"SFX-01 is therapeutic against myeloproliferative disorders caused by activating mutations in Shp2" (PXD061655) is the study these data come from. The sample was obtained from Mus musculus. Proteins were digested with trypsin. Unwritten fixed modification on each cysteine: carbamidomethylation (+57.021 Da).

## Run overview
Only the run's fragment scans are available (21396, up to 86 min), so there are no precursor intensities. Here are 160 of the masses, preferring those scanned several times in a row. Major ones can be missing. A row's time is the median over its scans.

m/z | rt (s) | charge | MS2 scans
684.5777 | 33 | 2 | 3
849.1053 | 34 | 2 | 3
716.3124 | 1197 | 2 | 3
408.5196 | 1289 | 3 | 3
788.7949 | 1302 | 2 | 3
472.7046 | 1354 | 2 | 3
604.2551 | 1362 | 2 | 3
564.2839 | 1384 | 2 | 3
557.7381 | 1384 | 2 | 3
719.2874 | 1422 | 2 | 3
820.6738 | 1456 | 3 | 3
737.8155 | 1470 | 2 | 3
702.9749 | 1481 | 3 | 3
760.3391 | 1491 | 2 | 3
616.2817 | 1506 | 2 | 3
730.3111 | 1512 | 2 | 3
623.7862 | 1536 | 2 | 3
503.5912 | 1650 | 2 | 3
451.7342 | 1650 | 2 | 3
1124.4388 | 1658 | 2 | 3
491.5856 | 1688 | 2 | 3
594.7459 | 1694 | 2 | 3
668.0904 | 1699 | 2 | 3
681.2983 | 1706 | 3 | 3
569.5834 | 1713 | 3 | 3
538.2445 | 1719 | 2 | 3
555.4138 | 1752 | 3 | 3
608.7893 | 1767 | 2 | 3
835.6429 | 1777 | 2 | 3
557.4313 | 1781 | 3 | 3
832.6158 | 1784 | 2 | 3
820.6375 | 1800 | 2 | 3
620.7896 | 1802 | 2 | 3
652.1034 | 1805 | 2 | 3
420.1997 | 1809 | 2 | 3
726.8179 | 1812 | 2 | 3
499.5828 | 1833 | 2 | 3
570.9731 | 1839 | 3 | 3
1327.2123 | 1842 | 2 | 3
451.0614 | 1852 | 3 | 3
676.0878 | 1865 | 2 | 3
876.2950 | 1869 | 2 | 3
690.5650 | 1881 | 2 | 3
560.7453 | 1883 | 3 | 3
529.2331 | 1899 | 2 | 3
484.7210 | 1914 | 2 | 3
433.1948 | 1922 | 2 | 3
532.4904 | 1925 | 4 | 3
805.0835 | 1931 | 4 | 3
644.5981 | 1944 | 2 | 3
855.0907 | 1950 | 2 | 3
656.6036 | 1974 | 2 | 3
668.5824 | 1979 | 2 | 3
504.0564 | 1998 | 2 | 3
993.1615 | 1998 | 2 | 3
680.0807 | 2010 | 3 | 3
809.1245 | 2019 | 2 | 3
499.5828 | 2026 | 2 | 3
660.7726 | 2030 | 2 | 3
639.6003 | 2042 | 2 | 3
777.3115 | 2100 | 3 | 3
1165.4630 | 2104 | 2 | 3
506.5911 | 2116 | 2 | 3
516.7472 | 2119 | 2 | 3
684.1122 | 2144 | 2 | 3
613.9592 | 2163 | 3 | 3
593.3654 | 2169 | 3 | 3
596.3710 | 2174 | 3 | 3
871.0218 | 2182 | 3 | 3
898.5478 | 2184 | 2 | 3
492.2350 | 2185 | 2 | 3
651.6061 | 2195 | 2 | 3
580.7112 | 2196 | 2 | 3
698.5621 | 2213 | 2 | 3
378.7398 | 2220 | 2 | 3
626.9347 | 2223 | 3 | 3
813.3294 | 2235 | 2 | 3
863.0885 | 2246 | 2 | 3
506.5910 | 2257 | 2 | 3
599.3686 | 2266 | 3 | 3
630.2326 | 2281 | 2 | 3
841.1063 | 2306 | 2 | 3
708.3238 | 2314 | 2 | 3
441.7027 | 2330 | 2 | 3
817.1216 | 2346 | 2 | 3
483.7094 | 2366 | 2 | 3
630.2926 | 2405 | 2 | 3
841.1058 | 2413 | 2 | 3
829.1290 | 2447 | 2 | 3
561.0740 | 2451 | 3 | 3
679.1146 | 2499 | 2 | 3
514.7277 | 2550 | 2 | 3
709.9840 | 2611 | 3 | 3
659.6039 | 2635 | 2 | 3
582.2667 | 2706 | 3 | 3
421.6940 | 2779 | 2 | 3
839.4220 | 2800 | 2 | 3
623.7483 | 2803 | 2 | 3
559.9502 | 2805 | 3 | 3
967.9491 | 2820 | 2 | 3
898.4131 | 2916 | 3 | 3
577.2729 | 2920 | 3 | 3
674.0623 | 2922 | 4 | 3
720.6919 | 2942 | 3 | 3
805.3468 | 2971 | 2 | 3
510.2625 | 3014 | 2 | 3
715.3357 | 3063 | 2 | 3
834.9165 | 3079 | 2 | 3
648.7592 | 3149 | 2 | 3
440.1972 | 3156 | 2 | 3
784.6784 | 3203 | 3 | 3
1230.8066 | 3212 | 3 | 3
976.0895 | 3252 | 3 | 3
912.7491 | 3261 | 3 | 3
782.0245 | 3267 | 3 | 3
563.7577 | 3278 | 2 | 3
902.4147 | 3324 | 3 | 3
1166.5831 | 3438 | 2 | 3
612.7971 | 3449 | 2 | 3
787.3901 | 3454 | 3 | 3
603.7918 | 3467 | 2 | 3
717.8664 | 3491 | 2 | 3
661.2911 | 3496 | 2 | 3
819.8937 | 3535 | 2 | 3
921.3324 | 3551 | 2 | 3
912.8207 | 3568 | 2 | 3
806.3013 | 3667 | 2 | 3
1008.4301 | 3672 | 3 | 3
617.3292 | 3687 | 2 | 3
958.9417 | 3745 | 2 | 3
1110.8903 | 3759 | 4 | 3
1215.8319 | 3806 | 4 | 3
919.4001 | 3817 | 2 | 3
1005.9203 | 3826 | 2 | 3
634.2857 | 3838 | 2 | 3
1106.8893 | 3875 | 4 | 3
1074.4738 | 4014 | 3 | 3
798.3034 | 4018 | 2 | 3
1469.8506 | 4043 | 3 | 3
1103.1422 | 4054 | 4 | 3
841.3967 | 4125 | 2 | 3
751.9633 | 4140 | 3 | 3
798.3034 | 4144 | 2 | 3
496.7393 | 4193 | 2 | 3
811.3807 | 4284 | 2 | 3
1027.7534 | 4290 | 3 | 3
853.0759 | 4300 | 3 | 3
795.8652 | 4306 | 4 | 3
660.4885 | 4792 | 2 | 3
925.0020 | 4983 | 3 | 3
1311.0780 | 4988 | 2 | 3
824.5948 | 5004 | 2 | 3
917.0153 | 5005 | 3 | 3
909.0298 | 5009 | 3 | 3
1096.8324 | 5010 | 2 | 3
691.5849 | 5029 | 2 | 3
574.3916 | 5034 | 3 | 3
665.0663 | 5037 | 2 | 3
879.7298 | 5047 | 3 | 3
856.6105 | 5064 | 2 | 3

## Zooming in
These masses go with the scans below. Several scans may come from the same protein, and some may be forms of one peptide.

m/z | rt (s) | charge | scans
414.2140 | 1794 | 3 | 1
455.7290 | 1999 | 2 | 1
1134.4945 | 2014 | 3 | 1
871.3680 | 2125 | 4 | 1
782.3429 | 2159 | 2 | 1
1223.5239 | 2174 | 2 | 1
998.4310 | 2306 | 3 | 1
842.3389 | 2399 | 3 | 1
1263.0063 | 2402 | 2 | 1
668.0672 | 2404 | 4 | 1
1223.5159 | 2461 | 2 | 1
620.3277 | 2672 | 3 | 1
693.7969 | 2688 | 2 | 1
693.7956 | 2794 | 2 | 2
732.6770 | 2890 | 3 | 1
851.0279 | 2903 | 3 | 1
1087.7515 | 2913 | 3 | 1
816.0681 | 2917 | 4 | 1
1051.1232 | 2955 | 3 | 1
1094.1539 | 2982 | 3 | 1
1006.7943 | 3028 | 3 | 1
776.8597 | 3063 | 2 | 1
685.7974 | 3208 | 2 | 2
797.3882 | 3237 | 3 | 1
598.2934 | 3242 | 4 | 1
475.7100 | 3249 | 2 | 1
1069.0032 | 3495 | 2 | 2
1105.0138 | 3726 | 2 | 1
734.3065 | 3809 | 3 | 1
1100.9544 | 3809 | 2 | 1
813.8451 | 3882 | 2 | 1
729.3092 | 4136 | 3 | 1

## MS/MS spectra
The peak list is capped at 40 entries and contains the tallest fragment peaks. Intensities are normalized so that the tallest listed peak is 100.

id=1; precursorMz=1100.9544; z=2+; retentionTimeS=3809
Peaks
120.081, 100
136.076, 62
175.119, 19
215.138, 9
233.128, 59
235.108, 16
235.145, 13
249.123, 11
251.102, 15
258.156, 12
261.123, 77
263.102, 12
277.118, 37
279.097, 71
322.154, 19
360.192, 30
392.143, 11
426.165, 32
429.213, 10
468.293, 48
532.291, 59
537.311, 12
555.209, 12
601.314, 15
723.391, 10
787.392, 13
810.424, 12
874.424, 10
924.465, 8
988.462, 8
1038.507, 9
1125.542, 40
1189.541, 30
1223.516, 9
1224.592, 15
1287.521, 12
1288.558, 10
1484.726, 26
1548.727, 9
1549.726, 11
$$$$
Matched peaks:
- Imm-F, 120.081
- PY internal, 261.123
- b2, 279.097
- Imm-Y, 136.076
- PY-CO internal, 233.128
- y4, 532.291
- y4-CH4SO, 468.293
- FE internal, 277.118
- b3, 426.165
- PYV internal, 360.192
- y10-H3PO4, 1189.541
- y2, 322.154
- y1, 175.119
- DF-CO internal, 235.108
- y5-H3PO4, 601.314
- a2, 251.102
- y6-H3PO4, 787.392
- b4, 555.209
- y2-CH4SO, 258.156
- y10, 1287.521
- DF internal, 263.102
- y13-H3PO4 isotope, 1549.726
- FE-CO internal, 249.123
- DFE internal, 392.143
- y7-H3PO4, 874.424
- y13-H3PO4, 1548.727
- y10-CH4SO, 1223.516
- y8-H3PO4, 988.462
Putative IDs:
#1 YDFEPYVSNNSWS(ph)PIM(ox)R - 0.99
Protein: Rho GTPase-activating protein 45 (Arhgap45, Q3TBD2)

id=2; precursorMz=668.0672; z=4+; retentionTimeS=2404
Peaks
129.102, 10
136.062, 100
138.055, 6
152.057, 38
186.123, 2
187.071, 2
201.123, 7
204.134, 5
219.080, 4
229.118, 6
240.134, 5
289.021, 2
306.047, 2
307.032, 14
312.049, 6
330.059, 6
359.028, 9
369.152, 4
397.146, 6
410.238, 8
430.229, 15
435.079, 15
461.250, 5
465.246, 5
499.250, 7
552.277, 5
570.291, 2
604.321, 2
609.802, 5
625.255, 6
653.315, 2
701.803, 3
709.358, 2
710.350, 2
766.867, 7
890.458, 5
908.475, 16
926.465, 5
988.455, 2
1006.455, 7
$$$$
Matched peaks:
- y9-H3PO4, 908.475
- y4, 430.229
- y1-H2O, 129.102
- PPSK internal, 410.238
- y9, 1006.455
- y15-H3PO4(2+), 766.867
- y5-H3PO4, 499.250
- SDGH internal, 397.146
- b2-H2O, 240.134
- b10, 926.465
- b5-H2O, 465.246
- b6-H2O, 552.277
- y2, 204.134
- y13(2+), 701.803
- y14-H3PO4(2+), 709.358
- b6, 570.291
- y9-H2O, 988.455
- y2-H2O, 186.123
Putative IDs:
#1 EKGPASVEGALDLSDGHPPSKS(ph)PEGK - 0.85
#2 something else - 0.15
Protein: Centrosomal protein 43 (Cep43, Q66JX5)

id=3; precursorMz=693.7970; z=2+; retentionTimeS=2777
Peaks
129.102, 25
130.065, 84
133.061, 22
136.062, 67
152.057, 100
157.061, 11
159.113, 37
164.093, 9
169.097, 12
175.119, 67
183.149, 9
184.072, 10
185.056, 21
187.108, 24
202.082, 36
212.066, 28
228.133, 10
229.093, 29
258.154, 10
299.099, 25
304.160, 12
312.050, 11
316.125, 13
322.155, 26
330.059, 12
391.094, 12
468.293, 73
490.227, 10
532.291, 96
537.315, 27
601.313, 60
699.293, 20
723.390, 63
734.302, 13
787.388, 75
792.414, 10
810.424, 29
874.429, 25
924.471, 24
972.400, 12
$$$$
Against scan 1, this peptide measures about 814.31 Da lighter. The peaks in common include that scan's y1, y2 and y4.
Matched peaks:
- y4, 532.291
- y6-H3PO4, 787.388
- y4-CH4SO, 468.293
- y1, 175.119
- y5-H3PO4, 601.313
- a2, 159.113
- y2, 322.155
- y7-H3PO4, 874.429
- b2, 187.108
- y5, 699.293
- SNN internal, 316.125
- b2-H2O, 169.097
- y7, 972.400
- y2-CH4SO, 258.154
Putative IDs:
#1 VSNNSWS(ph)PIM(ox)R - 0.99
Protein: Rho GTPase-activating protein 45 (Arhgap45, Q3TBD2)

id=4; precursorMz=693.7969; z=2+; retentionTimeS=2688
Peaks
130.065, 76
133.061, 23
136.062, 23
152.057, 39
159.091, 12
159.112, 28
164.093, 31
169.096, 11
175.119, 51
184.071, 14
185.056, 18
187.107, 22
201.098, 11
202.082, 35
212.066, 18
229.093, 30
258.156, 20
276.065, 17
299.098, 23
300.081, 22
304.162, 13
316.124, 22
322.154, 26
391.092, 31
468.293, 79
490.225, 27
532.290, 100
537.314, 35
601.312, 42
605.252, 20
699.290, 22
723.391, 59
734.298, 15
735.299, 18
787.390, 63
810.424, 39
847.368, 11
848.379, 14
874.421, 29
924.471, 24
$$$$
Same precursor as scan 3. The peaks in common include scan 3's b2, y1, y2, y4 and y5.
Matched peaks:
- y4, 532.290
- y4-CH4SO, 468.293
- y6-H3PO4, 787.390
- y1, 175.119
- y5-H3PO4, 601.312
- y7-H3PO4, 874.421
- a2, 159.112
- y2, 322.154
- b2, 187.107
- y5, 699.290
- SNN internal, 316.124
- y2-CH4SO, 258.156
- Imm-W, 159.091
- b2-H2O, 169.096
Putative IDs:
#1 VSNNSWS(ph)PIM(ox)R - 0.99
Protein: Rho GTPase-activating protein 45 (Arhgap45, Q3TBD2)

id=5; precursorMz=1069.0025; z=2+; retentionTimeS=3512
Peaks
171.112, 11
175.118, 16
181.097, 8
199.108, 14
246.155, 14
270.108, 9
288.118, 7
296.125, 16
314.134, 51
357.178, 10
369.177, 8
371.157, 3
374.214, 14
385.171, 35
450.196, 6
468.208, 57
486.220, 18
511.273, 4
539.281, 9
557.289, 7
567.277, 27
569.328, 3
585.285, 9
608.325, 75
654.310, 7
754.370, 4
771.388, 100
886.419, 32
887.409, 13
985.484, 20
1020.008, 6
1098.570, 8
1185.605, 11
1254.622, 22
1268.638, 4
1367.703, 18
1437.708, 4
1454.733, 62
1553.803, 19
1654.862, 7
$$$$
Matched peaks:
- y6, 771.388
- y5, 608.325
- y13-H3PO4, 1454.733
- b5-H2O, 468.208
- b3, 314.134
- b4, 385.171
- y7, 886.419
- b6-H2O, 567.277
- y11-H3PO4, 1254.622
- y8, 985.484
- y14-H3PO4, 1553.803
- y12-H3PO4, 1367.703
- b5, 486.220
- y1, 175.118
- b3-H2O, 296.125
- y2, 246.155
- y3, 374.214
- b2, 199.108
- a2, 171.112
- y10, 1185.605
- a4, 357.178
- TDA-H2O internal, 270.108
- b6, 585.285
- y9, 1098.570
- b2-H2O, 181.097
- a6, 557.289
- y15-H3PO4, 1654.862
- b7-H2O, 654.310
- TDA internal, 288.118
- parent-H3PO4(2+), 1020.008
- y4, 511.273
- b13-H3PO4, 1268.638
Putative IDs:
#1 PTDATVSLS(ph)SLVDYPHQAR - 0.95
Protein: Rho GTPase-activating protein 45 (Arhgap45, Q3TBD2)

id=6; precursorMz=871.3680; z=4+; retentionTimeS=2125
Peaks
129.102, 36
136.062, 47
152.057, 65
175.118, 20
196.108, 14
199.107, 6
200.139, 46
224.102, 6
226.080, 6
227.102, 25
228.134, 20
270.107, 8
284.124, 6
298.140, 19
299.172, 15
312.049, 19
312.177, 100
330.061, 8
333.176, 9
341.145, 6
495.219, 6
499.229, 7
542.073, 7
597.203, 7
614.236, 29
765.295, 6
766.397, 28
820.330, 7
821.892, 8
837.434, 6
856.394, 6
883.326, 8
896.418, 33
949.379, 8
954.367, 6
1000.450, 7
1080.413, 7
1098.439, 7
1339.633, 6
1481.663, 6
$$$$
Matched peaks:
- y2, 312.177
- y17(2+), 896.418
- b5, 614.236
- y6, 766.397
- y1, 175.118
- PEA internal, 298.140
- b8, 883.326
- PGD internal, 270.107
- b11, 1098.439
- b11-H3PO4, 1000.450
- b5-NH3, 597.203
- b11-H2O, 1080.413
- y7, 837.434
- GPE internal, 284.124
- PGDA internal, 341.145
- b9, 954.367
- y13, 1339.633
- b9-H3PO4, 856.394
Putative IDs:
#1 KGS(ph)FNPGDASGPEAAGS(ph)PPEEGGTSEAAPNKDHR at M+1 - 0.85
#2 something else - 0.15
Protein: Rho GTPase-activating protein 45 (Arhgap45, Q3TBD2)

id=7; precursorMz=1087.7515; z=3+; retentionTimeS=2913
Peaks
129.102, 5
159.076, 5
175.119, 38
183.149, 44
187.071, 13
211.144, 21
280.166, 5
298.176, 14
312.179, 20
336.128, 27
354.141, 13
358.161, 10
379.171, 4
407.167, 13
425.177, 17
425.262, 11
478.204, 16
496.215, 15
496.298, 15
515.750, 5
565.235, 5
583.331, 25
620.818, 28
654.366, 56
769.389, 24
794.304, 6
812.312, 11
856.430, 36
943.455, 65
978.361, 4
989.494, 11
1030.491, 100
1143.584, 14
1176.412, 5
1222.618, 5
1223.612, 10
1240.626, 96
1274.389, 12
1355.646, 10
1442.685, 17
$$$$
Matched peaks:
- y10, 1030.491
- y12, 1240.626
- y9, 943.455
- y6, 654.366
- PL-CO internal, 183.149
- y1, 175.119
- y8, 856.430
- y12(2+), 620.818
- b3-H2O, 336.128
- y5, 583.331
- y7, 769.389
- PL internal, 211.144
- y2, 312.179
- b4, 425.177
- y14, 1442.685
- b5-H2O, 478.204
- b5, 496.215
- y4, 496.298
- y11, 1143.584
- PLS internal, 298.176
- b3, 354.141
- b4-H2O, 407.167
- DA internal, 187.071
- y3, 425.262
- b8, 812.312
- LED internal, 358.161
- y13, 1355.646
- y12-NH3, 1223.612
- b8-H2O, 794.304
- y12-H2O, 1222.618
- AS internal, 159.076
- y10(2+), 515.750
- b6-H2O, 565.235
- PLS-H2O internal, 280.166
Putative IDs:
#1 ESHAASNDS(ph)DS(ph)ELEDASDPLSSSDASALHR at M+1 - 0.75
#2 ESHAASN(deam)DS(ph)DS(ph)ELEDASDPLSSSDASALHR - 0.10
#3 something else - 0.15
Deamidation and a 13C precursor both add about 1 Da.
Protein: Rho GTPase-activating protein 45 (Arhgap45, Q3TBD2)

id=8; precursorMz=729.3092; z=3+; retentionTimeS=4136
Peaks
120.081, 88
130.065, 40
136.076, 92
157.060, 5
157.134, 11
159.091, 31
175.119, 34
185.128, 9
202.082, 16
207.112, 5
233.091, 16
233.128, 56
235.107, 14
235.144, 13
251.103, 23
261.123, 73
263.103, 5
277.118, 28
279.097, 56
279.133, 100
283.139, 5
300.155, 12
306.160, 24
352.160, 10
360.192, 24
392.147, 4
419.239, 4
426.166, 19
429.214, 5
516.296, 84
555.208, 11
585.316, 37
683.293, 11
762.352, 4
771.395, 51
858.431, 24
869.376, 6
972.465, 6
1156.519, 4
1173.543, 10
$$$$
Matched peaks:
- Imm-Y, 136.076
- Imm-F, 120.081
- y4, 516.296
- PY internal, 261.123
- b2, 279.097
- PY-CO internal, 233.128
- y6-H3PO4, 771.395
- y5-H3PO4, 585.316
- y1, 175.119
- Imm-W, 159.091
- FE internal, 277.118
- y2, 306.160
- y7-H3PO4, 858.431
- PYV internal, 360.192
- a2, 251.103
- b3, 426.166
- SN internal, 202.082
- DF-CO internal, 235.107
- b4, 555.208
- y5, 683.293
- y10-H3PO4, 1173.543
- y8-H3PO4, 972.465
- y6, 869.376
- DF internal, 263.103
- y3, 419.239
- DFE internal, 392.147
Putative IDs:
#1 YDFEPYVSNNSWS(ph)PIMR at M+1 - 0.99
Protein: Rho GTPase-activating protein 45 (Arhgap45, Q3TBD2)

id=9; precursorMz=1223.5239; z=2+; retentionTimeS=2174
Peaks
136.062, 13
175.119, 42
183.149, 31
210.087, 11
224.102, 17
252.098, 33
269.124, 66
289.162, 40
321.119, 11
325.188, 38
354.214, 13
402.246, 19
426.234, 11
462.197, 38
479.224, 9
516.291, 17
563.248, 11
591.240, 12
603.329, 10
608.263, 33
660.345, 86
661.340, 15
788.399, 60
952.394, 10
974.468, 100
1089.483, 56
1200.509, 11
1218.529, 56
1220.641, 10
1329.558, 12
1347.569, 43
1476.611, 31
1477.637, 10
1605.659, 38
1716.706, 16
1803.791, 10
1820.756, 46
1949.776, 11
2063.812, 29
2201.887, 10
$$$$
Matched peaks:
- y9, 974.468
- y6, 660.345
- b3, 269.124
- y7, 788.399
- y11, 1218.529
- y10, 1089.483
- y16, 1820.756
- y12, 1347.569
- y1, 175.119
- y2, 289.162
- PLN internal, 325.188
- y14, 1605.659
- b3-NH3, 252.098
- b6-NH3, 608.263
- y13, 1476.611
- y18, 2063.812
- y3, 402.246
- y4, 516.291
- y15-NH3, 1716.706
- y12-H2O, 1329.558
- y11-H2O, 1200.509
- y17, 1949.776
- b9-NH3, 952.394
- y5, 603.329
- b5-NH3, 479.224
Putative IDs:
#1 NGPLNESQEEEEDGEQGSNLNR at M+1 - 0.99
Protein: Serine/threonine-protein kinase TAO3 (Taok3, Q8BYC6)

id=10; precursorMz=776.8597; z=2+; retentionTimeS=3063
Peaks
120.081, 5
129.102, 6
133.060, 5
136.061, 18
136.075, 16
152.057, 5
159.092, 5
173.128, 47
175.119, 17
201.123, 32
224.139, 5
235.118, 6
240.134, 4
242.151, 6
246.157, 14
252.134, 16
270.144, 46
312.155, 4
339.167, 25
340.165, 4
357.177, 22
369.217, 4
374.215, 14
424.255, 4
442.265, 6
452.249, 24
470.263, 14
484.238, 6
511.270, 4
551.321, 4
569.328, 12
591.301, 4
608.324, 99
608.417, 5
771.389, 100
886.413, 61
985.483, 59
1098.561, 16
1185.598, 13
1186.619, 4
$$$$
Against scan 5, the neutral mass is about 584.29 Da lighter. Shared peaks include that scan's y3, y4, y5, y6, y7, y8, y9 and y10.
Matched peaks:
- y6, 771.389
- y5, 608.324
- y7, 886.413
- y8, 985.483
- a2, 173.128
- b3-H3PO4, 270.144
- b2, 201.123
- b4-H3PO4, 357.177
- y1, 175.119
- Imm-Y, 136.075
- y9, 1098.561
- y2, 246.157
- y3, 374.215
- b5-H3PO4, 470.263
- y10, 1185.598
- b6-H3PO4, 569.328
- PH internal, 235.118
- y8-H2O(2+), 484.238
- y5-NH3, 591.301
- y4, 511.270
Putative IDs:
#1 SLS(ph)SLVDYPHQAR - 0.95
Protein: Rho GTPase-activating protein 45 (Arhgap45, Q3TBD2)

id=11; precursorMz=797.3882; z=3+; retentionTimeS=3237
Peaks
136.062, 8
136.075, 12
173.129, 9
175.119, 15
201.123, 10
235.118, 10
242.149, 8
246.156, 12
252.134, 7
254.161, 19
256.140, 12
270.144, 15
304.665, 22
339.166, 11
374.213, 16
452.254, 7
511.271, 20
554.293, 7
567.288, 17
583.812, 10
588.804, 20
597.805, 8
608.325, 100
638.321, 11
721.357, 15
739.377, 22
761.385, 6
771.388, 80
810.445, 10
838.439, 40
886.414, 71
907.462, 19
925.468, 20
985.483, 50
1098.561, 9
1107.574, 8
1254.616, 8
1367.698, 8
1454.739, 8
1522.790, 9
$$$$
Against scan 5, this peptide measures about 253.15 Da heavier. Shared peaks include scan 5's y2, y3, y4, y5, y6, y7, y8 and y9. Shifted by that mass: that scan's b3 to 567.288 (b5 here), b4 to 638.321 (b6 here), b5 to 739.377 (b7 here), b6 to 838.439 (b8 here).
Matched peaks:
- y5, 608.325
- y6, 771.388
- y7, 886.414
- y8, 985.483
- b8, 838.439
- b7, 739.377
- y5(2+), 304.665
- b9, 925.468
- y4, 511.271
- b9-H2O, 907.462
- b2, 254.161
- b5, 567.288
- y3, 374.213
- y1, 175.119
- b7-H2O, 721.357
- Imm-Y, 136.075
- y2, 246.156
- y4(2+), 256.140
- b6, 638.321
- a8, 810.445
- TV internal, 201.123
- PH internal, 235.118
- y9, 1098.561
- TV-CO internal, 173.129
- b12-H3PO4(2+), 597.805
- y11-H3PO4, 1254.616
- b11-H3PO4, 1107.574
- y12-H3PO4, 1367.698
- y13-H3PO4, 1454.739
- b11-H3PO4(2+), 554.293
Putative IDs:
#1 PRPTDATVSLS(ph)SLVDYPHQAR - 0.75
#2 PRPTDATVSLSS(ph)LVDYPHQAR - 0.20
These differ only in where the modification sits.
Protein: Rho GTPase-activating protein 45 (Arhgap45, Q3TBD2)

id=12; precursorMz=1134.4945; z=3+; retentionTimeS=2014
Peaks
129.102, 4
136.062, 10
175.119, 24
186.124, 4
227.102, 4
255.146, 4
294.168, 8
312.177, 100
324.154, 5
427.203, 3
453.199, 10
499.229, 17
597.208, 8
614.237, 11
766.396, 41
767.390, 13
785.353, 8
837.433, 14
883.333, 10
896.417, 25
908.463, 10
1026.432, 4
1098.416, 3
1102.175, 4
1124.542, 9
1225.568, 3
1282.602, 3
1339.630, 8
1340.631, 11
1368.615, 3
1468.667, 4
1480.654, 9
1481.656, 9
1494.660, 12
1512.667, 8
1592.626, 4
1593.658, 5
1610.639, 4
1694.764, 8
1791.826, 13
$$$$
Matched peaks:
- y2, 312.177
- y6, 766.396
- y17(2+), 896.417
- y1, 175.119
- y7, 837.433
- y17, 1791.826
- y13 isotope, 1340.631
- b5, 614.237
- PPEE internal, 453.199
- y8, 908.463
- b8, 883.333
- y10, 1124.542
- b17-H3PO4, 1512.667
- y16, 1694.764
- b8-H3PO4, 785.353
- y2-H2O, 294.168
- y13, 1339.630
- b5-NH3, 597.208
- PPE internal, 324.154
- y14, 1468.667
- b17-H2O, 1592.626
- b2, 186.124
- b17, 1610.639
- PE internal, 227.102
- b3-H3PO4, 255.146
- b15-H3PO4, 1368.615
- y3, 427.203
- y12, 1282.602
- b11, 1098.416
- y11, 1225.568
Putative IDs:
#1 KGS(ph)FNPGDASGPEAAGSPPEEGGTSEAAPNKDHR - 0.99
Protein: Rho GTPase-activating protein 45 (Arhgap45, Q3TBD2)

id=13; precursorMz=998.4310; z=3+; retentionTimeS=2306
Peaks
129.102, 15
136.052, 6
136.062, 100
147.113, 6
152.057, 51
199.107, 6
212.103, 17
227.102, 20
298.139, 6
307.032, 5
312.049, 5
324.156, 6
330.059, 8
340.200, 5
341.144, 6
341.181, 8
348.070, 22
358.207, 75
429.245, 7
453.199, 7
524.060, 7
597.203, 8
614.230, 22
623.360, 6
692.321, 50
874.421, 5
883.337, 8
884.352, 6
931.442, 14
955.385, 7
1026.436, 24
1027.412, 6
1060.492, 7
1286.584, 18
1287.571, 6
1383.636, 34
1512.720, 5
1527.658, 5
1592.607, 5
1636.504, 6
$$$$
Relative to scan 12, this peptide measures about 408.19 Da lighter. Shared peaks include scan 12's b5 and b8. Moved by the same mass: scan 12's y6 to 358.207 (y3 here), y7 to 429.245 (y4 here), y12 to 874.421 (y9 here), y13 to 931.442 (y10 here), y14 to 1060.492 (y11 here).
Matched peaks:
- y3, 358.207
- y14(2+), 692.321
- y14, 1383.636
- b5, 614.230
- PE internal, 227.102
- y13, 1286.584
- NP internal, 212.103
- y1-H2O, 129.102
- y10, 931.442
- y3-NH3, 341.181
- b5-NH3, 597.203
- b8, 883.337
- PPEE internal, 453.199
- y11, 1060.492
- y4, 429.245
- PE-CO internal, 199.107
- PGDA internal, 341.144
- PPE internal, 324.156
- PEA internal, 298.139
- y1, 147.113
- y3-H2O, 340.200
- y9, 874.421
Putative IDs:
#1 KGS(ph)FNPGDASGPEAAGSPPEEGGTSEAAPNK - 0.90
Protein: Rho GTPase-activating protein 45 (Arhgap45, Q3TBD2)

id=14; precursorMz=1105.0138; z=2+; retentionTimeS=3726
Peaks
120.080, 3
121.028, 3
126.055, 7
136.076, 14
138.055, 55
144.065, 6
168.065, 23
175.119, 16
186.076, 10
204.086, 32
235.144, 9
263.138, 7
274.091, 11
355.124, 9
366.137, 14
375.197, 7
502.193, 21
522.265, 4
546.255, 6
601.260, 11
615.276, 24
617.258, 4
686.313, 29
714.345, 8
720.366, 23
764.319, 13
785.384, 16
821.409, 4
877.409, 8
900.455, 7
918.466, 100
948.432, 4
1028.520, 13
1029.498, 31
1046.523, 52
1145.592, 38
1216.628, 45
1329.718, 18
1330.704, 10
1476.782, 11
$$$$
Matched peaks:
- y8, 918.466
- y9, 1046.523
- y11, 1216.628
- y10, 1145.592
- y9-NH3, 1029.498
- y6, 720.366
- y12, 1329.718
- y1, 175.119
- Imm-Y, 136.076
- y9-H2O, 1028.520
- y13, 1476.782
- a2, 235.144
- y3, 375.197
- b2, 263.138
- y8-H2O, 900.455
- PTFAE internal, 546.255
- y7, 821.409
- y4, 522.265
- Imm-F, 120.080
Putative IDs:
#1 VYSSS(ph)EFLAVQPTPTFAER - 0.40
#2 VYSS(ph)SEFLAVQPTPTFAER - 0.30
#3 VYS(ph)SSEFLAVQPTPTFAER - 0.25
These differ only in where the modification sits.
Protein: Microtubule-associated serine/threonine-protein kinase 3 (Mast3, Q3U214)

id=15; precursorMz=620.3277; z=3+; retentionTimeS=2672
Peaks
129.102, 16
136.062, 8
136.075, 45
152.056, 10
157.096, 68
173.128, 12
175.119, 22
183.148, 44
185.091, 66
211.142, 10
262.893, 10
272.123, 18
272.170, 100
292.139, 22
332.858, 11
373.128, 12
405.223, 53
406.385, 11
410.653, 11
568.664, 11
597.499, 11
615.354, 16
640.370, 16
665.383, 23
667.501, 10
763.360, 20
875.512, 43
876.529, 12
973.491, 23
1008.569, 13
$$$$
Matched peaks:
- y2, 272.170
- a2, 157.096
- b2, 185.091
- LPGH internal, 405.223
- PL-CO internal, 183.148
- y8-H3PO4, 875.512
- y6-H3PO4, 665.383
- y8, 973.491
- y1, 175.119
- PGH internal, 292.139
- y6, 763.360
- b3, 272.123
- y12-H3PO4(2+), 640.370
- PL internal, 211.142
Putative IDs:
#1 SPSPLPGHIPIPARS(ph)PR - 0.90
Protein: Microtubule-associated serine/threonine-protein kinase 3 (Mast3, Q3U214)

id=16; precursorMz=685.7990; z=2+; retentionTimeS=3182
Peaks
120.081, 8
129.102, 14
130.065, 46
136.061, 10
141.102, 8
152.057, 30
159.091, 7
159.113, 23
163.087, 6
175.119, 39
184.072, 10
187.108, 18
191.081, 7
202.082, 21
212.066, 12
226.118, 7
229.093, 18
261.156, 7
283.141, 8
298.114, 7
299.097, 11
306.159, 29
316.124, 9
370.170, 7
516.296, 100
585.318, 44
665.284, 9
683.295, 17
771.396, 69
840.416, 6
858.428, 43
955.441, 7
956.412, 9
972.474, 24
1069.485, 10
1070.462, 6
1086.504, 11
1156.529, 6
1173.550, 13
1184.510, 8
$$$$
Against scan 4, the neutral mass is about 16.00 Da lighter. Shared peaks include scan 4's b2 and y1. Moved by the same mass: that scan's y2 to 306.159, y4 to 516.296, y5 to 683.295.
Matched peaks:
- y4, 516.296
- y6-H3PO4, 771.396
- y5-H3PO4, 585.318
- y7-H3PO4, 858.428
- y1, 175.119
- y2, 306.159
- y8-H3PO4, 972.474
- a2, 159.113
- SN internal, 202.082
- b2, 187.108
- NN internal, 229.093
- y5, 683.295
- y10-H3PO4, 1173.550
- SN-H2O internal, 184.072
- y7, 956.412
- y5-H2O, 665.284
- SNN internal, 316.124
- b3-H2O, 283.141
- SNN-H2O internal, 298.114
- Imm-W, 159.091
Putative IDs:
#1 VSNNSWS(ph)PIMR - 0.99
Protein: Rho GTPase-activating protein 45 (Arhgap45, Q3TBD2)

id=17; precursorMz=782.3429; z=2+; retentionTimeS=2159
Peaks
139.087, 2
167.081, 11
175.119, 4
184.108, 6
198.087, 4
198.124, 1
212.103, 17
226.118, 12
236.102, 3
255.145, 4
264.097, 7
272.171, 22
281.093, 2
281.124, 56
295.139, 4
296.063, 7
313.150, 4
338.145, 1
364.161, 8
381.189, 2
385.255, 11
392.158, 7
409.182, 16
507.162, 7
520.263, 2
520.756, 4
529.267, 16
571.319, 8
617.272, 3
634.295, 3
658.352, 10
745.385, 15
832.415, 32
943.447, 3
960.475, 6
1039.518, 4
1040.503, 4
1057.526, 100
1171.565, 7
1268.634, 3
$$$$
Matched peaks:
- y10, 1057.526
- y8, 832.415
- y2, 272.171
- PN internal, 212.103
- b5-H3PO4, 409.182
- y10(2+), 529.267
- y7, 745.385
- PQ internal, 226.118
- y3, 385.255
- y6, 658.352
- y5, 571.319
- b3, 296.063
- y11, 1171.565
- b5, 507.162
- PN-CO internal, 184.108
- y9, 960.475
- y2-NH3, 255.145
- PQS internal, 313.150
- y10-NH3, 1040.503
- b4-H3PO4, 295.139
- b3-H3PO4, 198.087
- y1, 175.119
- y10-NH3(2+), 520.756
- y10-H2O, 1039.518
- y9-NH3, 943.447
- b7-H3PO4, 634.295
- y10-H2O(2+), 520.263
- PQ-CO internal, 198.124
Putative IDs:
#1 AGS(ph)PNPQSSSGELPR - 0.99
Protein: Rho GTPase-activating protein 45 (Arhgap45, Q3TBD2)

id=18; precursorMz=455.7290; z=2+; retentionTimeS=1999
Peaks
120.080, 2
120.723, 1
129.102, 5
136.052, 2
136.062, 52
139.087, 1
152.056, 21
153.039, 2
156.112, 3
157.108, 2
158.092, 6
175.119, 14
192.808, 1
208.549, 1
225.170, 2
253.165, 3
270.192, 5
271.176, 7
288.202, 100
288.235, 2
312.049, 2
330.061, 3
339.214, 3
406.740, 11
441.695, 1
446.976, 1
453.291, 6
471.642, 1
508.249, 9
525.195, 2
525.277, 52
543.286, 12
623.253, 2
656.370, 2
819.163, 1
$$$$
Matched peaks:
- y2, 288.202
- b5-H3PO4, 525.277
- y1, 175.119
- y5-H3PO4, 543.286
- parent-H3PO4(2+), 406.740
- y2-NH3, 271.176
- y1-NH3, 158.092
- b2, 270.192
- b3-H3PO4, 339.214
- b2-NH3, 253.165
- y6-H3PO4, 656.370
- y1-H2O, 157.108
- b5, 623.253
Putative IDs:
#1 RLS(ph)ADLR - 0.99
Protein: Microtubule-associated serine/threonine-protein kinase 3 (Mast3, Q3U214)

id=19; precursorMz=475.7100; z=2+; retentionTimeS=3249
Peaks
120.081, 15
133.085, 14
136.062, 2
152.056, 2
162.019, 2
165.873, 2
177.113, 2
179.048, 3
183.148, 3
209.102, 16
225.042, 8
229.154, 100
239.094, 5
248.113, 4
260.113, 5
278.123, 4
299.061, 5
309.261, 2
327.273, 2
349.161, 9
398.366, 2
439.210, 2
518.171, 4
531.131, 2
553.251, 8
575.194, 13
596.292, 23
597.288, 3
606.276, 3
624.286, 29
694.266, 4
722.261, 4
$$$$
Matched peaks:
- y2, 229.154
- b7-H3PO4, 624.286
- b2, 209.102
- Imm-F, 120.081
- b6, 575.194
- b4-H3PO4, 349.161
- b7, 722.261
- b3-H3PO4, 278.123
- b5, 518.171
- a7, 694.266
Putative IDs:
#1 HAS(ph)AAGFPL - 0.99
Protein: Rho GTPase-activating protein 45 (Arhgap45, Q3TBD2)

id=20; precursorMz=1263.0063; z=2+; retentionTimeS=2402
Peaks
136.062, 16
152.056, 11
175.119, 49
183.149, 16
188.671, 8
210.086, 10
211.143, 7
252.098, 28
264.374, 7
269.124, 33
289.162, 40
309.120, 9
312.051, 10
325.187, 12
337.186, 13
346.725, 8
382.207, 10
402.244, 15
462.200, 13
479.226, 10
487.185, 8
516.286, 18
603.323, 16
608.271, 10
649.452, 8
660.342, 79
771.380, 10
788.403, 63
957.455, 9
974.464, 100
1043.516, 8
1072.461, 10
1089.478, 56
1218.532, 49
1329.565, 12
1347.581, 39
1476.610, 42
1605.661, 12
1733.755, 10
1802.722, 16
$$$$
Matched peaks:
- y9, 974.464
- y6, 660.342
- y7, 788.403
- y10, 1089.478
- y11, 1218.532
- y1, 175.119
- y13, 1476.610
- y2, 289.162
- y12, 1347.581
- b3, 269.124
- b3-NH3, 252.098
- y4, 516.286
- PL-CO internal, 183.149
- y5, 603.323
- y16-H3PO4, 1802.722
- y3, 402.244
- y14, 1605.661
- y12-H2O, 1329.565
- PLN internal, 325.187
- y10-NH3, 1072.461
- y7-NH3, 771.380
- b4, 382.207
- b6-NH3, 608.271
- b5-NH3, 479.226
- y9-NH3, 957.455
- PL internal, 211.143
Putative IDs:
#1 NGPLNES(ph)QEEEEDGEQGSNLNR - 0.99
Protein: Serine/threonine-protein kinase TAO3 (Taok3, Q8BYC6)

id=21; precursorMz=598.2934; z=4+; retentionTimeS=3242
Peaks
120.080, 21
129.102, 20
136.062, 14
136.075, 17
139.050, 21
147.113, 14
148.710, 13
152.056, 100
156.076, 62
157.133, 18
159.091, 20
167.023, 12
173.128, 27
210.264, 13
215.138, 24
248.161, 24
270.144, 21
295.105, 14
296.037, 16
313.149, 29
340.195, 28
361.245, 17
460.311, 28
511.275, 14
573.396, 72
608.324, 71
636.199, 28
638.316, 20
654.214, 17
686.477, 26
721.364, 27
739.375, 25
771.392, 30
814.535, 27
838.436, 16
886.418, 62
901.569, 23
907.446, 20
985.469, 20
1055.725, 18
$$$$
Matched peaks:
- y5, 608.324
- y7, 886.418
- y6, 771.392
- b7-H2O, 721.364
- b7, 739.375
- b9-H3PO4, 907.446
- y8, 985.469
- b6, 638.316
- Imm-Y, 136.075
- b8, 838.436
- y4, 511.275
Putative IDs:
#1 PRPTDATVS(ph)LSSLVDYPHQAR - 0.40
#2 PRPTDATVSLS(ph)SLVDYPHQAR - 0.25
#3 PRPTDATVSLSS(ph)LVDYPHQAR - 0.20
These differ only in where the modification sits.
Protein: Rho GTPase-activating protein 45 (Arhgap45, Q3TBD2)

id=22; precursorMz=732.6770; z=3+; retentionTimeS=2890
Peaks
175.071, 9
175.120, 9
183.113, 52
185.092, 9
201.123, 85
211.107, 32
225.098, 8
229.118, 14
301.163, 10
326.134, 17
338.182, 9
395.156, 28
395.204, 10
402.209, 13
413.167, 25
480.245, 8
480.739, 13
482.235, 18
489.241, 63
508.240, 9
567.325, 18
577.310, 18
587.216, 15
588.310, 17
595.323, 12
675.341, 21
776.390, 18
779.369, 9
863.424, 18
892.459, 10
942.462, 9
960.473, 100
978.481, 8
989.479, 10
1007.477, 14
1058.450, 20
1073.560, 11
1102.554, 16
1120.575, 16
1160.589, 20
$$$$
Matched peaks:
- y10-H3PO4, 960.473
- a2, 201.123
- y5-H3PO4, 489.241
- b2-H2O, 211.107
- b4-H2O, 413.167
- y7-H3PO4, 675.341
- y10, 1058.450
- y12-H3PO4, 1160.589
- y8-H3PO4, 776.390
- y9-H3PO4, 863.424
- y6-H3PO4, 588.310
- b3-H2O, 326.134
- b11-H2O, 1120.575
- y5, 587.216
- b2, 229.118
- b10-H2O, 1007.477
- y4-H3PO4, 402.209
- y10-H3PO4(2+), 480.739
- y11-H3PO4, 1073.560
- GSIH internal, 395.204
- y3-H3PO4, 301.163
- y1, 175.120
- SIH internal, 338.182
- PS internal, 185.092
- HS internal, 225.098
Putative IDs:
#1 EVDSLGSIHSIPSTSVSTGS(ph)R - 0.90
#2 EVDSLGSIHSIPSTSVST(ph)GSR - 0.05
These differ only in where the modification sits.
Protein: Serine/threonine-protein kinase TAO3 (Taok3, Q8BYC6)

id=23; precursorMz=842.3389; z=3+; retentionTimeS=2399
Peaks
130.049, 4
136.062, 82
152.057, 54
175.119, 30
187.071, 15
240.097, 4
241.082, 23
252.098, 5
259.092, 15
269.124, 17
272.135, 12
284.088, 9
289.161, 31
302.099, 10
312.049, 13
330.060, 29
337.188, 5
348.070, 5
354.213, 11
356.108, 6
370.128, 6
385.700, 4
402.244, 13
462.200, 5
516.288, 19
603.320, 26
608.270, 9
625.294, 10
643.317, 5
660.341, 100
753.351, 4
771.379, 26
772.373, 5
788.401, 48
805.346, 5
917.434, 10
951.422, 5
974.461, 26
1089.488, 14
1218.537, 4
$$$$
The same neutral mass as scan 20, in a different charge state and at about the same time. Recurring here: scan 20's y3, y4, y5, y6, y7, y9, y10 and y11.
Matched peaks:
- y6, 660.341
- y7, 788.401
- y2, 289.161
- y1, 175.119
- y7-NH3, 771.379
- y9, 974.461
- y5, 603.320
- EE-H2O internal, 241.082
- y4, 516.288
- b3, 269.124
- EE internal, 259.092
- GE internal, 187.071
- y10, 1089.488
- y3, 402.244
- y2-NH3, 272.135
- b6, 625.294
- y8, 917.434
- EDG internal, 302.099
- b6-NH3, 608.270
- EDG-H2O internal, 284.088
- y6-NH3, 643.317
- b9-H3PO4, 951.422
- b3-NH3, 252.098
- y7-H2O(2+), 385.700
- y11, 1218.537
Putative IDs:
#1 NGPLNES(ph)QEEEEDGEQGSNLNR - 0.99
Protein: Serine/threonine-protein kinase TAO3 (Taok3, Q8BYC6)

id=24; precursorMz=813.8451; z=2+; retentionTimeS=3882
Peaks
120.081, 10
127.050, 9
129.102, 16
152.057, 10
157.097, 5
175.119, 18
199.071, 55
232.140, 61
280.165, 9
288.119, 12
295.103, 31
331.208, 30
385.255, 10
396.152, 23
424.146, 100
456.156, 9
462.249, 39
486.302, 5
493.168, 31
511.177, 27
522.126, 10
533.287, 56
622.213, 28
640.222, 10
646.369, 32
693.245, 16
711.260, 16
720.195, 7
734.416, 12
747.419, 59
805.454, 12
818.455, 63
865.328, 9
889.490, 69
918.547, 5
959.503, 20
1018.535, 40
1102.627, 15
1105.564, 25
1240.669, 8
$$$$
Matched peaks:
- b5-H3PO4, 424.146
- y9, 889.490
- y8, 818.455
- y2, 232.140
- y7, 747.419
- y5, 533.287
- y10, 1018.535
- y4, 462.249
- y6, 646.369
- b4-H3PO4, 295.103
- y3, 331.208
- b6-H3PO4, 511.177
- y11, 1105.564
- y1, 175.119
- b8-H3PO4, 711.260
- VG-CO internal, 129.102
- SEA internal, 288.119
- b5, 522.126
- b7-H3PO4, 640.222
- VG internal, 157.097
Putative IDs:
#1 (pyro)-QGGS(ph)ESEAATLAMVGR - 0.99
Protein: Rho GTPase-activating protein 45 (Arhgap45, Q3TBD2)

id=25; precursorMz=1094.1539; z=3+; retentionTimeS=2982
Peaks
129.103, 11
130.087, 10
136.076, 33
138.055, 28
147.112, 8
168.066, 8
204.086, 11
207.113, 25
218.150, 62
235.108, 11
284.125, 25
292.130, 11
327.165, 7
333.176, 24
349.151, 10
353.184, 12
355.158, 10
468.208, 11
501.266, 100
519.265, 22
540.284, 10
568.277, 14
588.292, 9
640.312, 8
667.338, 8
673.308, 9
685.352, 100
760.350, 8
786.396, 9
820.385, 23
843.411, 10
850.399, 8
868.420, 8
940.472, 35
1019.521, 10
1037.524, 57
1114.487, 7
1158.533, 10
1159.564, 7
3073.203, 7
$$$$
Matched peaks:
- y7, 685.352
- y5, 501.266
- y2, 218.150
- y11, 1037.524
- y10, 940.472
- Imm-Y, 136.076
- a2, 207.113
- PAD internal, 284.125
- y3, 333.176
- y11(2+), 519.265
- b5, 568.277
- PPGT internal, 353.184
- YQ internal, 292.130
- b2, 235.108
- y1-H2O, 129.103
- PSPAD internal, 468.208
- a5, 540.284
- y9, 843.411
- y11-H2O, 1019.521
- y1-NH3, 130.087
- PADA internal, 355.158
- GYQ internal, 349.151
- y6, 588.292
- y8, 786.396
- b8, 868.420
- y7-H2O, 667.338
- b8-H2O, 850.399
- y1, 147.112
Putative IDs:
#1 AYLGYQATPSGSSGSLSTSSSSS(ph)PPGTPSPADAK - 0.25
#2 AYLGYQATPSGSSGSLSTSSS(ph)SSPPGTPSPADAK - 0.15
#3 AYLGYQATPSGSSGSLSTSSSS(ph)SPPGTPSPADAK - 0.10
#4 AYLGYQATPSGSSGSLSTSS(ph)SSSPPGTPSPADAK - 0.10
#5 something else - 0.40
These differ only in where the modification sits.
Protein: CCAAT/enhancer-binding protein beta (Cebpb, P28033), if the peptide is right

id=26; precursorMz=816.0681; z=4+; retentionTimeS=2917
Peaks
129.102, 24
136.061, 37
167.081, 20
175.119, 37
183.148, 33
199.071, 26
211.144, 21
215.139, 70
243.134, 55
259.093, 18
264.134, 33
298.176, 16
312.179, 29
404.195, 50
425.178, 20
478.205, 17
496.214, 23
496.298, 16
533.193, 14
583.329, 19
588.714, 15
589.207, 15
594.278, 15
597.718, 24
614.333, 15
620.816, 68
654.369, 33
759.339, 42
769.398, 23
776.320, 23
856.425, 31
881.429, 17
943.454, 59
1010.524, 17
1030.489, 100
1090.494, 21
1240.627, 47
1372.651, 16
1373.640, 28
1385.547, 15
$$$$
Matched peaks:
- y10, 1030.489
- EL-CO internal, 215.139
- y12(2+), 620.816
- y9, 943.454
- EL internal, 243.134
- y12, 1240.627
- y1, 175.119
- y6, 654.369
- PL-CO internal, 183.148
- y8, 856.425
- y2, 312.179
- b2-H2O, 199.071
- b5, 496.214
- y7, 769.398
- PL internal, 211.144
- b4, 425.178
- y5, 583.329
- b5-H2O, 478.205
- y4, 496.298
- PLS internal, 298.176
Putative IDs:
#1 ESHAASNDS(ph)DS(ph)ELEDASDPLSSSDASALHR at M+1 - 0.25
#2 ESHAAS(ph)NDSDS(ph)ELEDASDPLSSSDASALHR at M+1 - 0.15
#3 ESHAASNDS(ph)DSELEDAS(ph)DPLSSSDASALHR at M+1 - 0.15
#4 ESHAAS(ph)NDS(ph)DSELEDASDPLSSSDASALHR at M+1 - 0.15
#5 something else - 0.30
These differ only in where the modification sits.
Protein: Rho GTPase-activating protein 45 (Arhgap45, Q3TBD2), if the peptide is right

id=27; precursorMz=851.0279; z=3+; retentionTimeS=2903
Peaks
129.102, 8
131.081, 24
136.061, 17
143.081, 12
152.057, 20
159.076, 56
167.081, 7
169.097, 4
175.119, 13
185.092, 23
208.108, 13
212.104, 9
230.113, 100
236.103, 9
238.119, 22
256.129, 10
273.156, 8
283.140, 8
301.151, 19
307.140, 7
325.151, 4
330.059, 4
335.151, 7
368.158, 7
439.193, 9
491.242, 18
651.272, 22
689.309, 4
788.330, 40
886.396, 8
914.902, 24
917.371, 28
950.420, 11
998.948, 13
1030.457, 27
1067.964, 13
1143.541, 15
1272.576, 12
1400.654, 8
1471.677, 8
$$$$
Matched peaks:
- b3, 230.113
- b2, 159.076
- y6, 788.330
- y7, 917.371
- y8, 1030.457
- a2, 131.081
- y17(2+), 914.902
- y5, 651.272
- b4, 301.151
- y4, 491.242
- y9, 1143.541
- y19(2+), 998.948
- y1, 175.119
- AA internal, 143.081
- y10, 1272.576
- y18(2+), 950.420
- b3-H2O, 212.104
- y12, 1471.677
- a4, 273.156
- y11, 1400.654
- b4-H2O, 283.140
- y16(2+), 886.396
- y2, 335.151
- PA internal, 169.097
Putative IDs:
#1 SAAASS(ph)PAGGGGEAQELLEHCGVCR - 0.90
#2 SAAAS(ph)SPAGGGGEAQELLEHCGVCR - 0.05
These differ only in where the modification sits.
Protein: Transcription intermediary factor 1-beta (Trim28, Q62318)

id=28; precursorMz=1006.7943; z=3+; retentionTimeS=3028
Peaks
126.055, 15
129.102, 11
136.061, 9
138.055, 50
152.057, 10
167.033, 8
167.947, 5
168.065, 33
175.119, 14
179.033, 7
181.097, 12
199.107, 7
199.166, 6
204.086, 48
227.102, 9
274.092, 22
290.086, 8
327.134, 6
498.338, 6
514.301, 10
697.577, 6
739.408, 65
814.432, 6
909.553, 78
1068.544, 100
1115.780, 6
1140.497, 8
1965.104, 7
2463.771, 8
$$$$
Matched peaks:
- y9, 1068.544
- y6, 739.408
- y1, 175.119
- y4, 514.301
- b10, 1140.497
Putative IDs:
#1 KEEPEPETEAVS(ph)SSQEIPTMPQPIER - 0.20
#2 KEEPEPETEAVSS(ph)SQEIPTMPQPIER - 0.20
#3 KEEPEPETEAVSSS(ph)QEIPTMPQPIER - 0.15
#4 something else - 0.45
These differ only in where the modification sits.
Protein: Zinc finger MYND domain-containing protein 11 (Zmynd11, Q8R5C8), if the peptide is right

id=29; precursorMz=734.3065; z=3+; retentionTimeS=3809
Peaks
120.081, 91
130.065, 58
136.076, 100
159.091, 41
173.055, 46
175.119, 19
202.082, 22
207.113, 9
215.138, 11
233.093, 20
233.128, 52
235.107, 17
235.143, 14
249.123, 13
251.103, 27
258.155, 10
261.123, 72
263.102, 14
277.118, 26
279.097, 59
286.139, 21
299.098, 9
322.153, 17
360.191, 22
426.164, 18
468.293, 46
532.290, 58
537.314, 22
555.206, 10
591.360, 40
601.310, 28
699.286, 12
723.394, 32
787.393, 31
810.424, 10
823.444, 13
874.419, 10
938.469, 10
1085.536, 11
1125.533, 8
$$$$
The same neutral mass as scan 1, at another charge and at about the same time. Recurring here: scan 1's b2, b3, b4, y1, y2 and y4.
Matched peaks:
- Imm-Y, 136.076
- Imm-F, 120.081
- PY internal, 261.123
- b2, 279.097
- y4, 532.290
- PY-CO internal, 233.128
- y4-CH4SO, 468.293
- Imm-W, 159.091
- y6-H3PO4, 787.393
- y5-H3PO4, 601.310
- a2, 251.103
- FE internal, 277.118
- SN internal, 202.082
- PYV internal, 360.191
- y1, 175.119
- b3, 426.164
- DF-CO internal, 235.107
- y2, 322.153
- DF internal, 263.102
- FE-CO internal, 249.123
- y5, 699.286
- y7-H3PO4, 874.419
- y2-CH4SO, 258.155
- b4, 555.206
Putative IDs:
#1 YDFEPYVSNNSWS(ph)PIM(ox)R - 0.99
Protein: Rho GTPase-activating protein 45 (Arhgap45, Q3TBD2)

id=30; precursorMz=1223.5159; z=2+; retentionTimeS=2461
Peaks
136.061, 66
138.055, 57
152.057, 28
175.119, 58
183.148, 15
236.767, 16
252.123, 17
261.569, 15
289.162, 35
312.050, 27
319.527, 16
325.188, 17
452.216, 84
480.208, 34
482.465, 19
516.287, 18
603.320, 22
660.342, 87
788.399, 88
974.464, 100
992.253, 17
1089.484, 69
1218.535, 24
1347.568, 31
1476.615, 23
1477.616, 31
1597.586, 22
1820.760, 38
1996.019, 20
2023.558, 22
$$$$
Relative to scan 23, this peptide measures about 78.98 Da lighter. Recurring here: that scan's y2, y4, y5, y6, y7, y9, y10 and y11.
Matched peaks:
- y9, 974.464
- y7, 788.399
- y6, 660.342
- y10, 1089.484
- y1, 175.119
- y16, 1820.760
- y2, 289.162
- b5-NH3, 480.208
- y12, 1347.568
- y13 isotope, 1477.616
- y11, 1218.535
- y13, 1476.615
- y5, 603.320
- y4, 516.287
- PLN internal, 325.188
Putative IDs:
#1 N(deam)GPLNESQEEEEDGEQGSNLNR - 0.80
#2 NGPLN(deam)ESQEEEEDGEQGSNLNR - 0.05
Protein: Serine/threonine-protein kinase TAO3 (Taok3, Q8BYC6)

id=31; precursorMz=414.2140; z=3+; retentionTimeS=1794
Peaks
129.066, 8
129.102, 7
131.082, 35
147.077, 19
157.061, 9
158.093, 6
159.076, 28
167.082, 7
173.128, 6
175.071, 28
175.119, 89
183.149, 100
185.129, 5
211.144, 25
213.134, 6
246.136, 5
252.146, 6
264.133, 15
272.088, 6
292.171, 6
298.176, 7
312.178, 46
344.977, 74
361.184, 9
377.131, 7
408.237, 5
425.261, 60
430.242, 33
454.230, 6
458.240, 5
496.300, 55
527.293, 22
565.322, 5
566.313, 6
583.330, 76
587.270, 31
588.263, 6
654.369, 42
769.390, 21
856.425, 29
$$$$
Matched peaks:
- a2, 183.149
- y1, 175.119
- y5, 583.330
- y3, 425.261
- y4, 496.300
- y2, 312.178
- y6, 654.369
- AS-CO internal, 131.082
- b6, 587.270
- y8, 856.425
- SS internal, 175.071
- AS internal, 159.076
- b2, 211.144
- y7, 769.390
- SS-CO internal, 147.077
- SS-H2O internal, 157.061
- b3, 298.176
- SSSD internal, 377.131
- y1-NH3, 158.093
- b5-H2O, 454.230
- y5(2+), 292.171
- y3(2+), 213.134
- y5-NH3, 566.313
- AL internal, 185.129
- y3-NH3, 408.237
- y5-H2O, 565.322
Putative IDs:
#1 PLSSSDASALHR - 0.99
Protein: Rho GTPase-activating protein 45 (Arhgap45, Q3TBD2)

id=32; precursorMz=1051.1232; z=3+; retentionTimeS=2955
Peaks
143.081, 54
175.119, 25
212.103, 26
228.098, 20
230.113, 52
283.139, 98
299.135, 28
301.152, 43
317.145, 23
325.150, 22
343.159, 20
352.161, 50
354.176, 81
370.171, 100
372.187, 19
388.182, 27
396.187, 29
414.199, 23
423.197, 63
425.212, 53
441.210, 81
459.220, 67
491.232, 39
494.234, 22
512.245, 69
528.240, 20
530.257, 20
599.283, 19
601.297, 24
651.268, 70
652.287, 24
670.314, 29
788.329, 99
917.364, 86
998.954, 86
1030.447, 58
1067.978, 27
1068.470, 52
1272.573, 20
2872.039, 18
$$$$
Against scan 27, the neutral mass is about 600.29 Da heavier. Recurring here: that scan's y1, y4, y5, y6, y7, y8, y10 and y19(2+).
Matched peaks:
- b5-H2O, 370.171
- y6, 788.329
- PAGG internal, 283.139
- y19(2+), 998.954
- y7, 917.364
- b6-H2O, 441.210
- y5, 651.268
- b7-H2O, 512.245
- b6, 459.220
- y8, 1030.447
- b2, 143.081
- b3, 230.113
- SAAA internal, 301.152
- y4, 491.232
- b9-H2O, 670.314
- b4-H2O, 299.135
- b5, 388.182
- b3-H2O, 212.103
- y1, 175.119
- b8, 601.297
- b4, 317.145
- b7, 530.257
- y10, 1272.573
Putative IDs:
#1 AASSAAAASAAASS(ph)PAGGGGEAQELLEHCGVCR - 0.60
#2 AASSAAAASAAAS(ph)SPAGGGGEAQELLEHCGVCR - 0.20
#3 AASSAAAAS(ph)AAASSPAGGGGEAQELLEHCGVCR - 0.15
These differ only in where the modification sits.
Protein: Transcription intermediary factor 1-beta (Trim28, Q62318)

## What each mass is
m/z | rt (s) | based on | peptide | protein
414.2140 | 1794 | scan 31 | PLSSSDASALHR | Arhgap45
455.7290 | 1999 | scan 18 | RLS(ph)ADLR | Mast3
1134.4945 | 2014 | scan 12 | KGS(ph)FNPGDASGPEAAGSPPEEGGTSEAAPNKDHR | Arhgap45
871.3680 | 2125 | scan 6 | KGS(ph)FNPGDASGPEAAGS(ph)PPEEGGTSEAAPNKDHR at M+1 | Arhgap45
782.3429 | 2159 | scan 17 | AGS(ph)PNPQSSSGELPR | Arhgap45
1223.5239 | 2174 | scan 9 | NGPLNESQEEEEDGEQGSNLNR at M+1 | Taok3
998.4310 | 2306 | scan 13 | KGS(ph)FNPGDASGPEAAGSPPEEGGTSEAAPNK | Arhgap45
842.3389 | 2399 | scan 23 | NGPLNES(ph)QEEEEDGEQGSNLNR | Taok3
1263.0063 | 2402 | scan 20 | NGPLNES(ph)QEEEEDGEQGSNLNR | Taok3
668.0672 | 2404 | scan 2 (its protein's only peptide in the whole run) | EKGPASVEGALDLSDGHPPSKS(ph)PEGK | Cep43 (rests on one peptide)
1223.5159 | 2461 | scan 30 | N(deam)GPLNESQEEEEDGEQGSNLNR (uncertain) | Taok3
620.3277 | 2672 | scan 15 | SPSPLPGHIPIPARS(ph)PR | Mast3
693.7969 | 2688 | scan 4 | VSNNSWS(ph)PIM(ox)R | Arhgap45
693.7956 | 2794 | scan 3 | VSNNSWS(ph)PIM(ox)R | Arhgap45
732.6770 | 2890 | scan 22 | EVDSLGSIHSIPSTSVSTGS(ph)R (site uncertain) | Taok3
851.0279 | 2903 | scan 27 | SAAASS(ph)PAGGGGEAQELLEHCGVCR (site uncertain) | Trim28
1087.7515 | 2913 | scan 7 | ESHAASNDS(ph)DS(ph)ELEDASDPLSSSDASALHR at M+1 (uncertain) | Arhgap45
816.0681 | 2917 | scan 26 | ESHAASNDS(ph)DS(ph)ELEDASDPLSSSDASALHR at M+1 (only a guess) | Arhgap45, if the peptide is right
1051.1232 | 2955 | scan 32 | AASSAAAASAAASS(ph)PAGGGGEAQELLEHCGVCR (site uncertain) | Trim28
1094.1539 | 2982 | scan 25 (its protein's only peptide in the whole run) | AYLGYQATPSGSSGSLSTSSSSS(ph)PPGTPSPADAK (only a guess) | Cebpb, if the peptide is right (rests on one peptide)
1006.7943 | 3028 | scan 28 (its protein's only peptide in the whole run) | KEEPEPETEAVS(ph)SSQEIPTMPQPIER (only a guess) | Zmynd11, if the peptide is right (rests on one peptide)
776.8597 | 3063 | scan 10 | SLS(ph)SLVDYPHQAR | Arhgap45
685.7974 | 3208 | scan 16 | VSNNSWS(ph)PIMR | Arhgap45
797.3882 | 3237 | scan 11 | PRPTDATVSLS(ph)SLVDYPHQAR (site uncertain) | Arhgap45
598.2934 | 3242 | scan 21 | PRPTDATVS(ph)LSSLVDYPHQAR (site uncertain) | Arhgap45
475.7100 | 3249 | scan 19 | HAS(ph)AAGFPL | Arhgap45
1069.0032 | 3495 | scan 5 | PTDATVSLS(ph)SLVDYPHQAR | Arhgap45
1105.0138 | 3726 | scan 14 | VYSSS(ph)EFLAVQPTPTFAER (site uncertain) | Mast3
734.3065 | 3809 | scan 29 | YDFEPYVSNNSWS(ph)PIM(ox)R | Arhgap45
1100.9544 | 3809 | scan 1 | YDFEPYVSNNSWS(ph)PIM(ox)R | Arhgap45
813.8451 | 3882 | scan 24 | (pyro)-QGGS(ph)ESEAATLAMVGR | Arhgap45
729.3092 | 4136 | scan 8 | YDFEPYVSNNSWS(ph)PIMR at M+1 | Arhgap45

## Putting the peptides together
- Scans 1, 3, 4, 5, 6, 7, 8, 10, 11, 12, 13, 16, 17, 19, 21, 24, 29 and 31: 12 peptides of Rho GTPase-activating protein 45 (Arhgap45, Q3TBD2). These scans cover residues 21-35, 70-78, 556-572, 575-608, 872-887, 938-958 and 1012-1041 of its 1116 residues. Scan 26 may belong here too.
- Scans 9, 20, 22, 23 and 30: 2 peptides of Serine/threonine-protein kinase TAO3 (Taok3, Q8BYC6). These scans cover residues 318-360 of its 898 residues.
- Scans 14, 15 and 18: 3 peptides of Microtubule-associated serine/threonine-protein kinase 3 (Mast3, Q3U214). These scans cover residues 729-747, 767-773 and 1215-1231 of its 1321 residues.
- Scans 27 and 32: 2 peptides of Transcription intermediary factor 1-beta (Trim28, Q62318). These scans cover residues 38-70 of its 834 residues.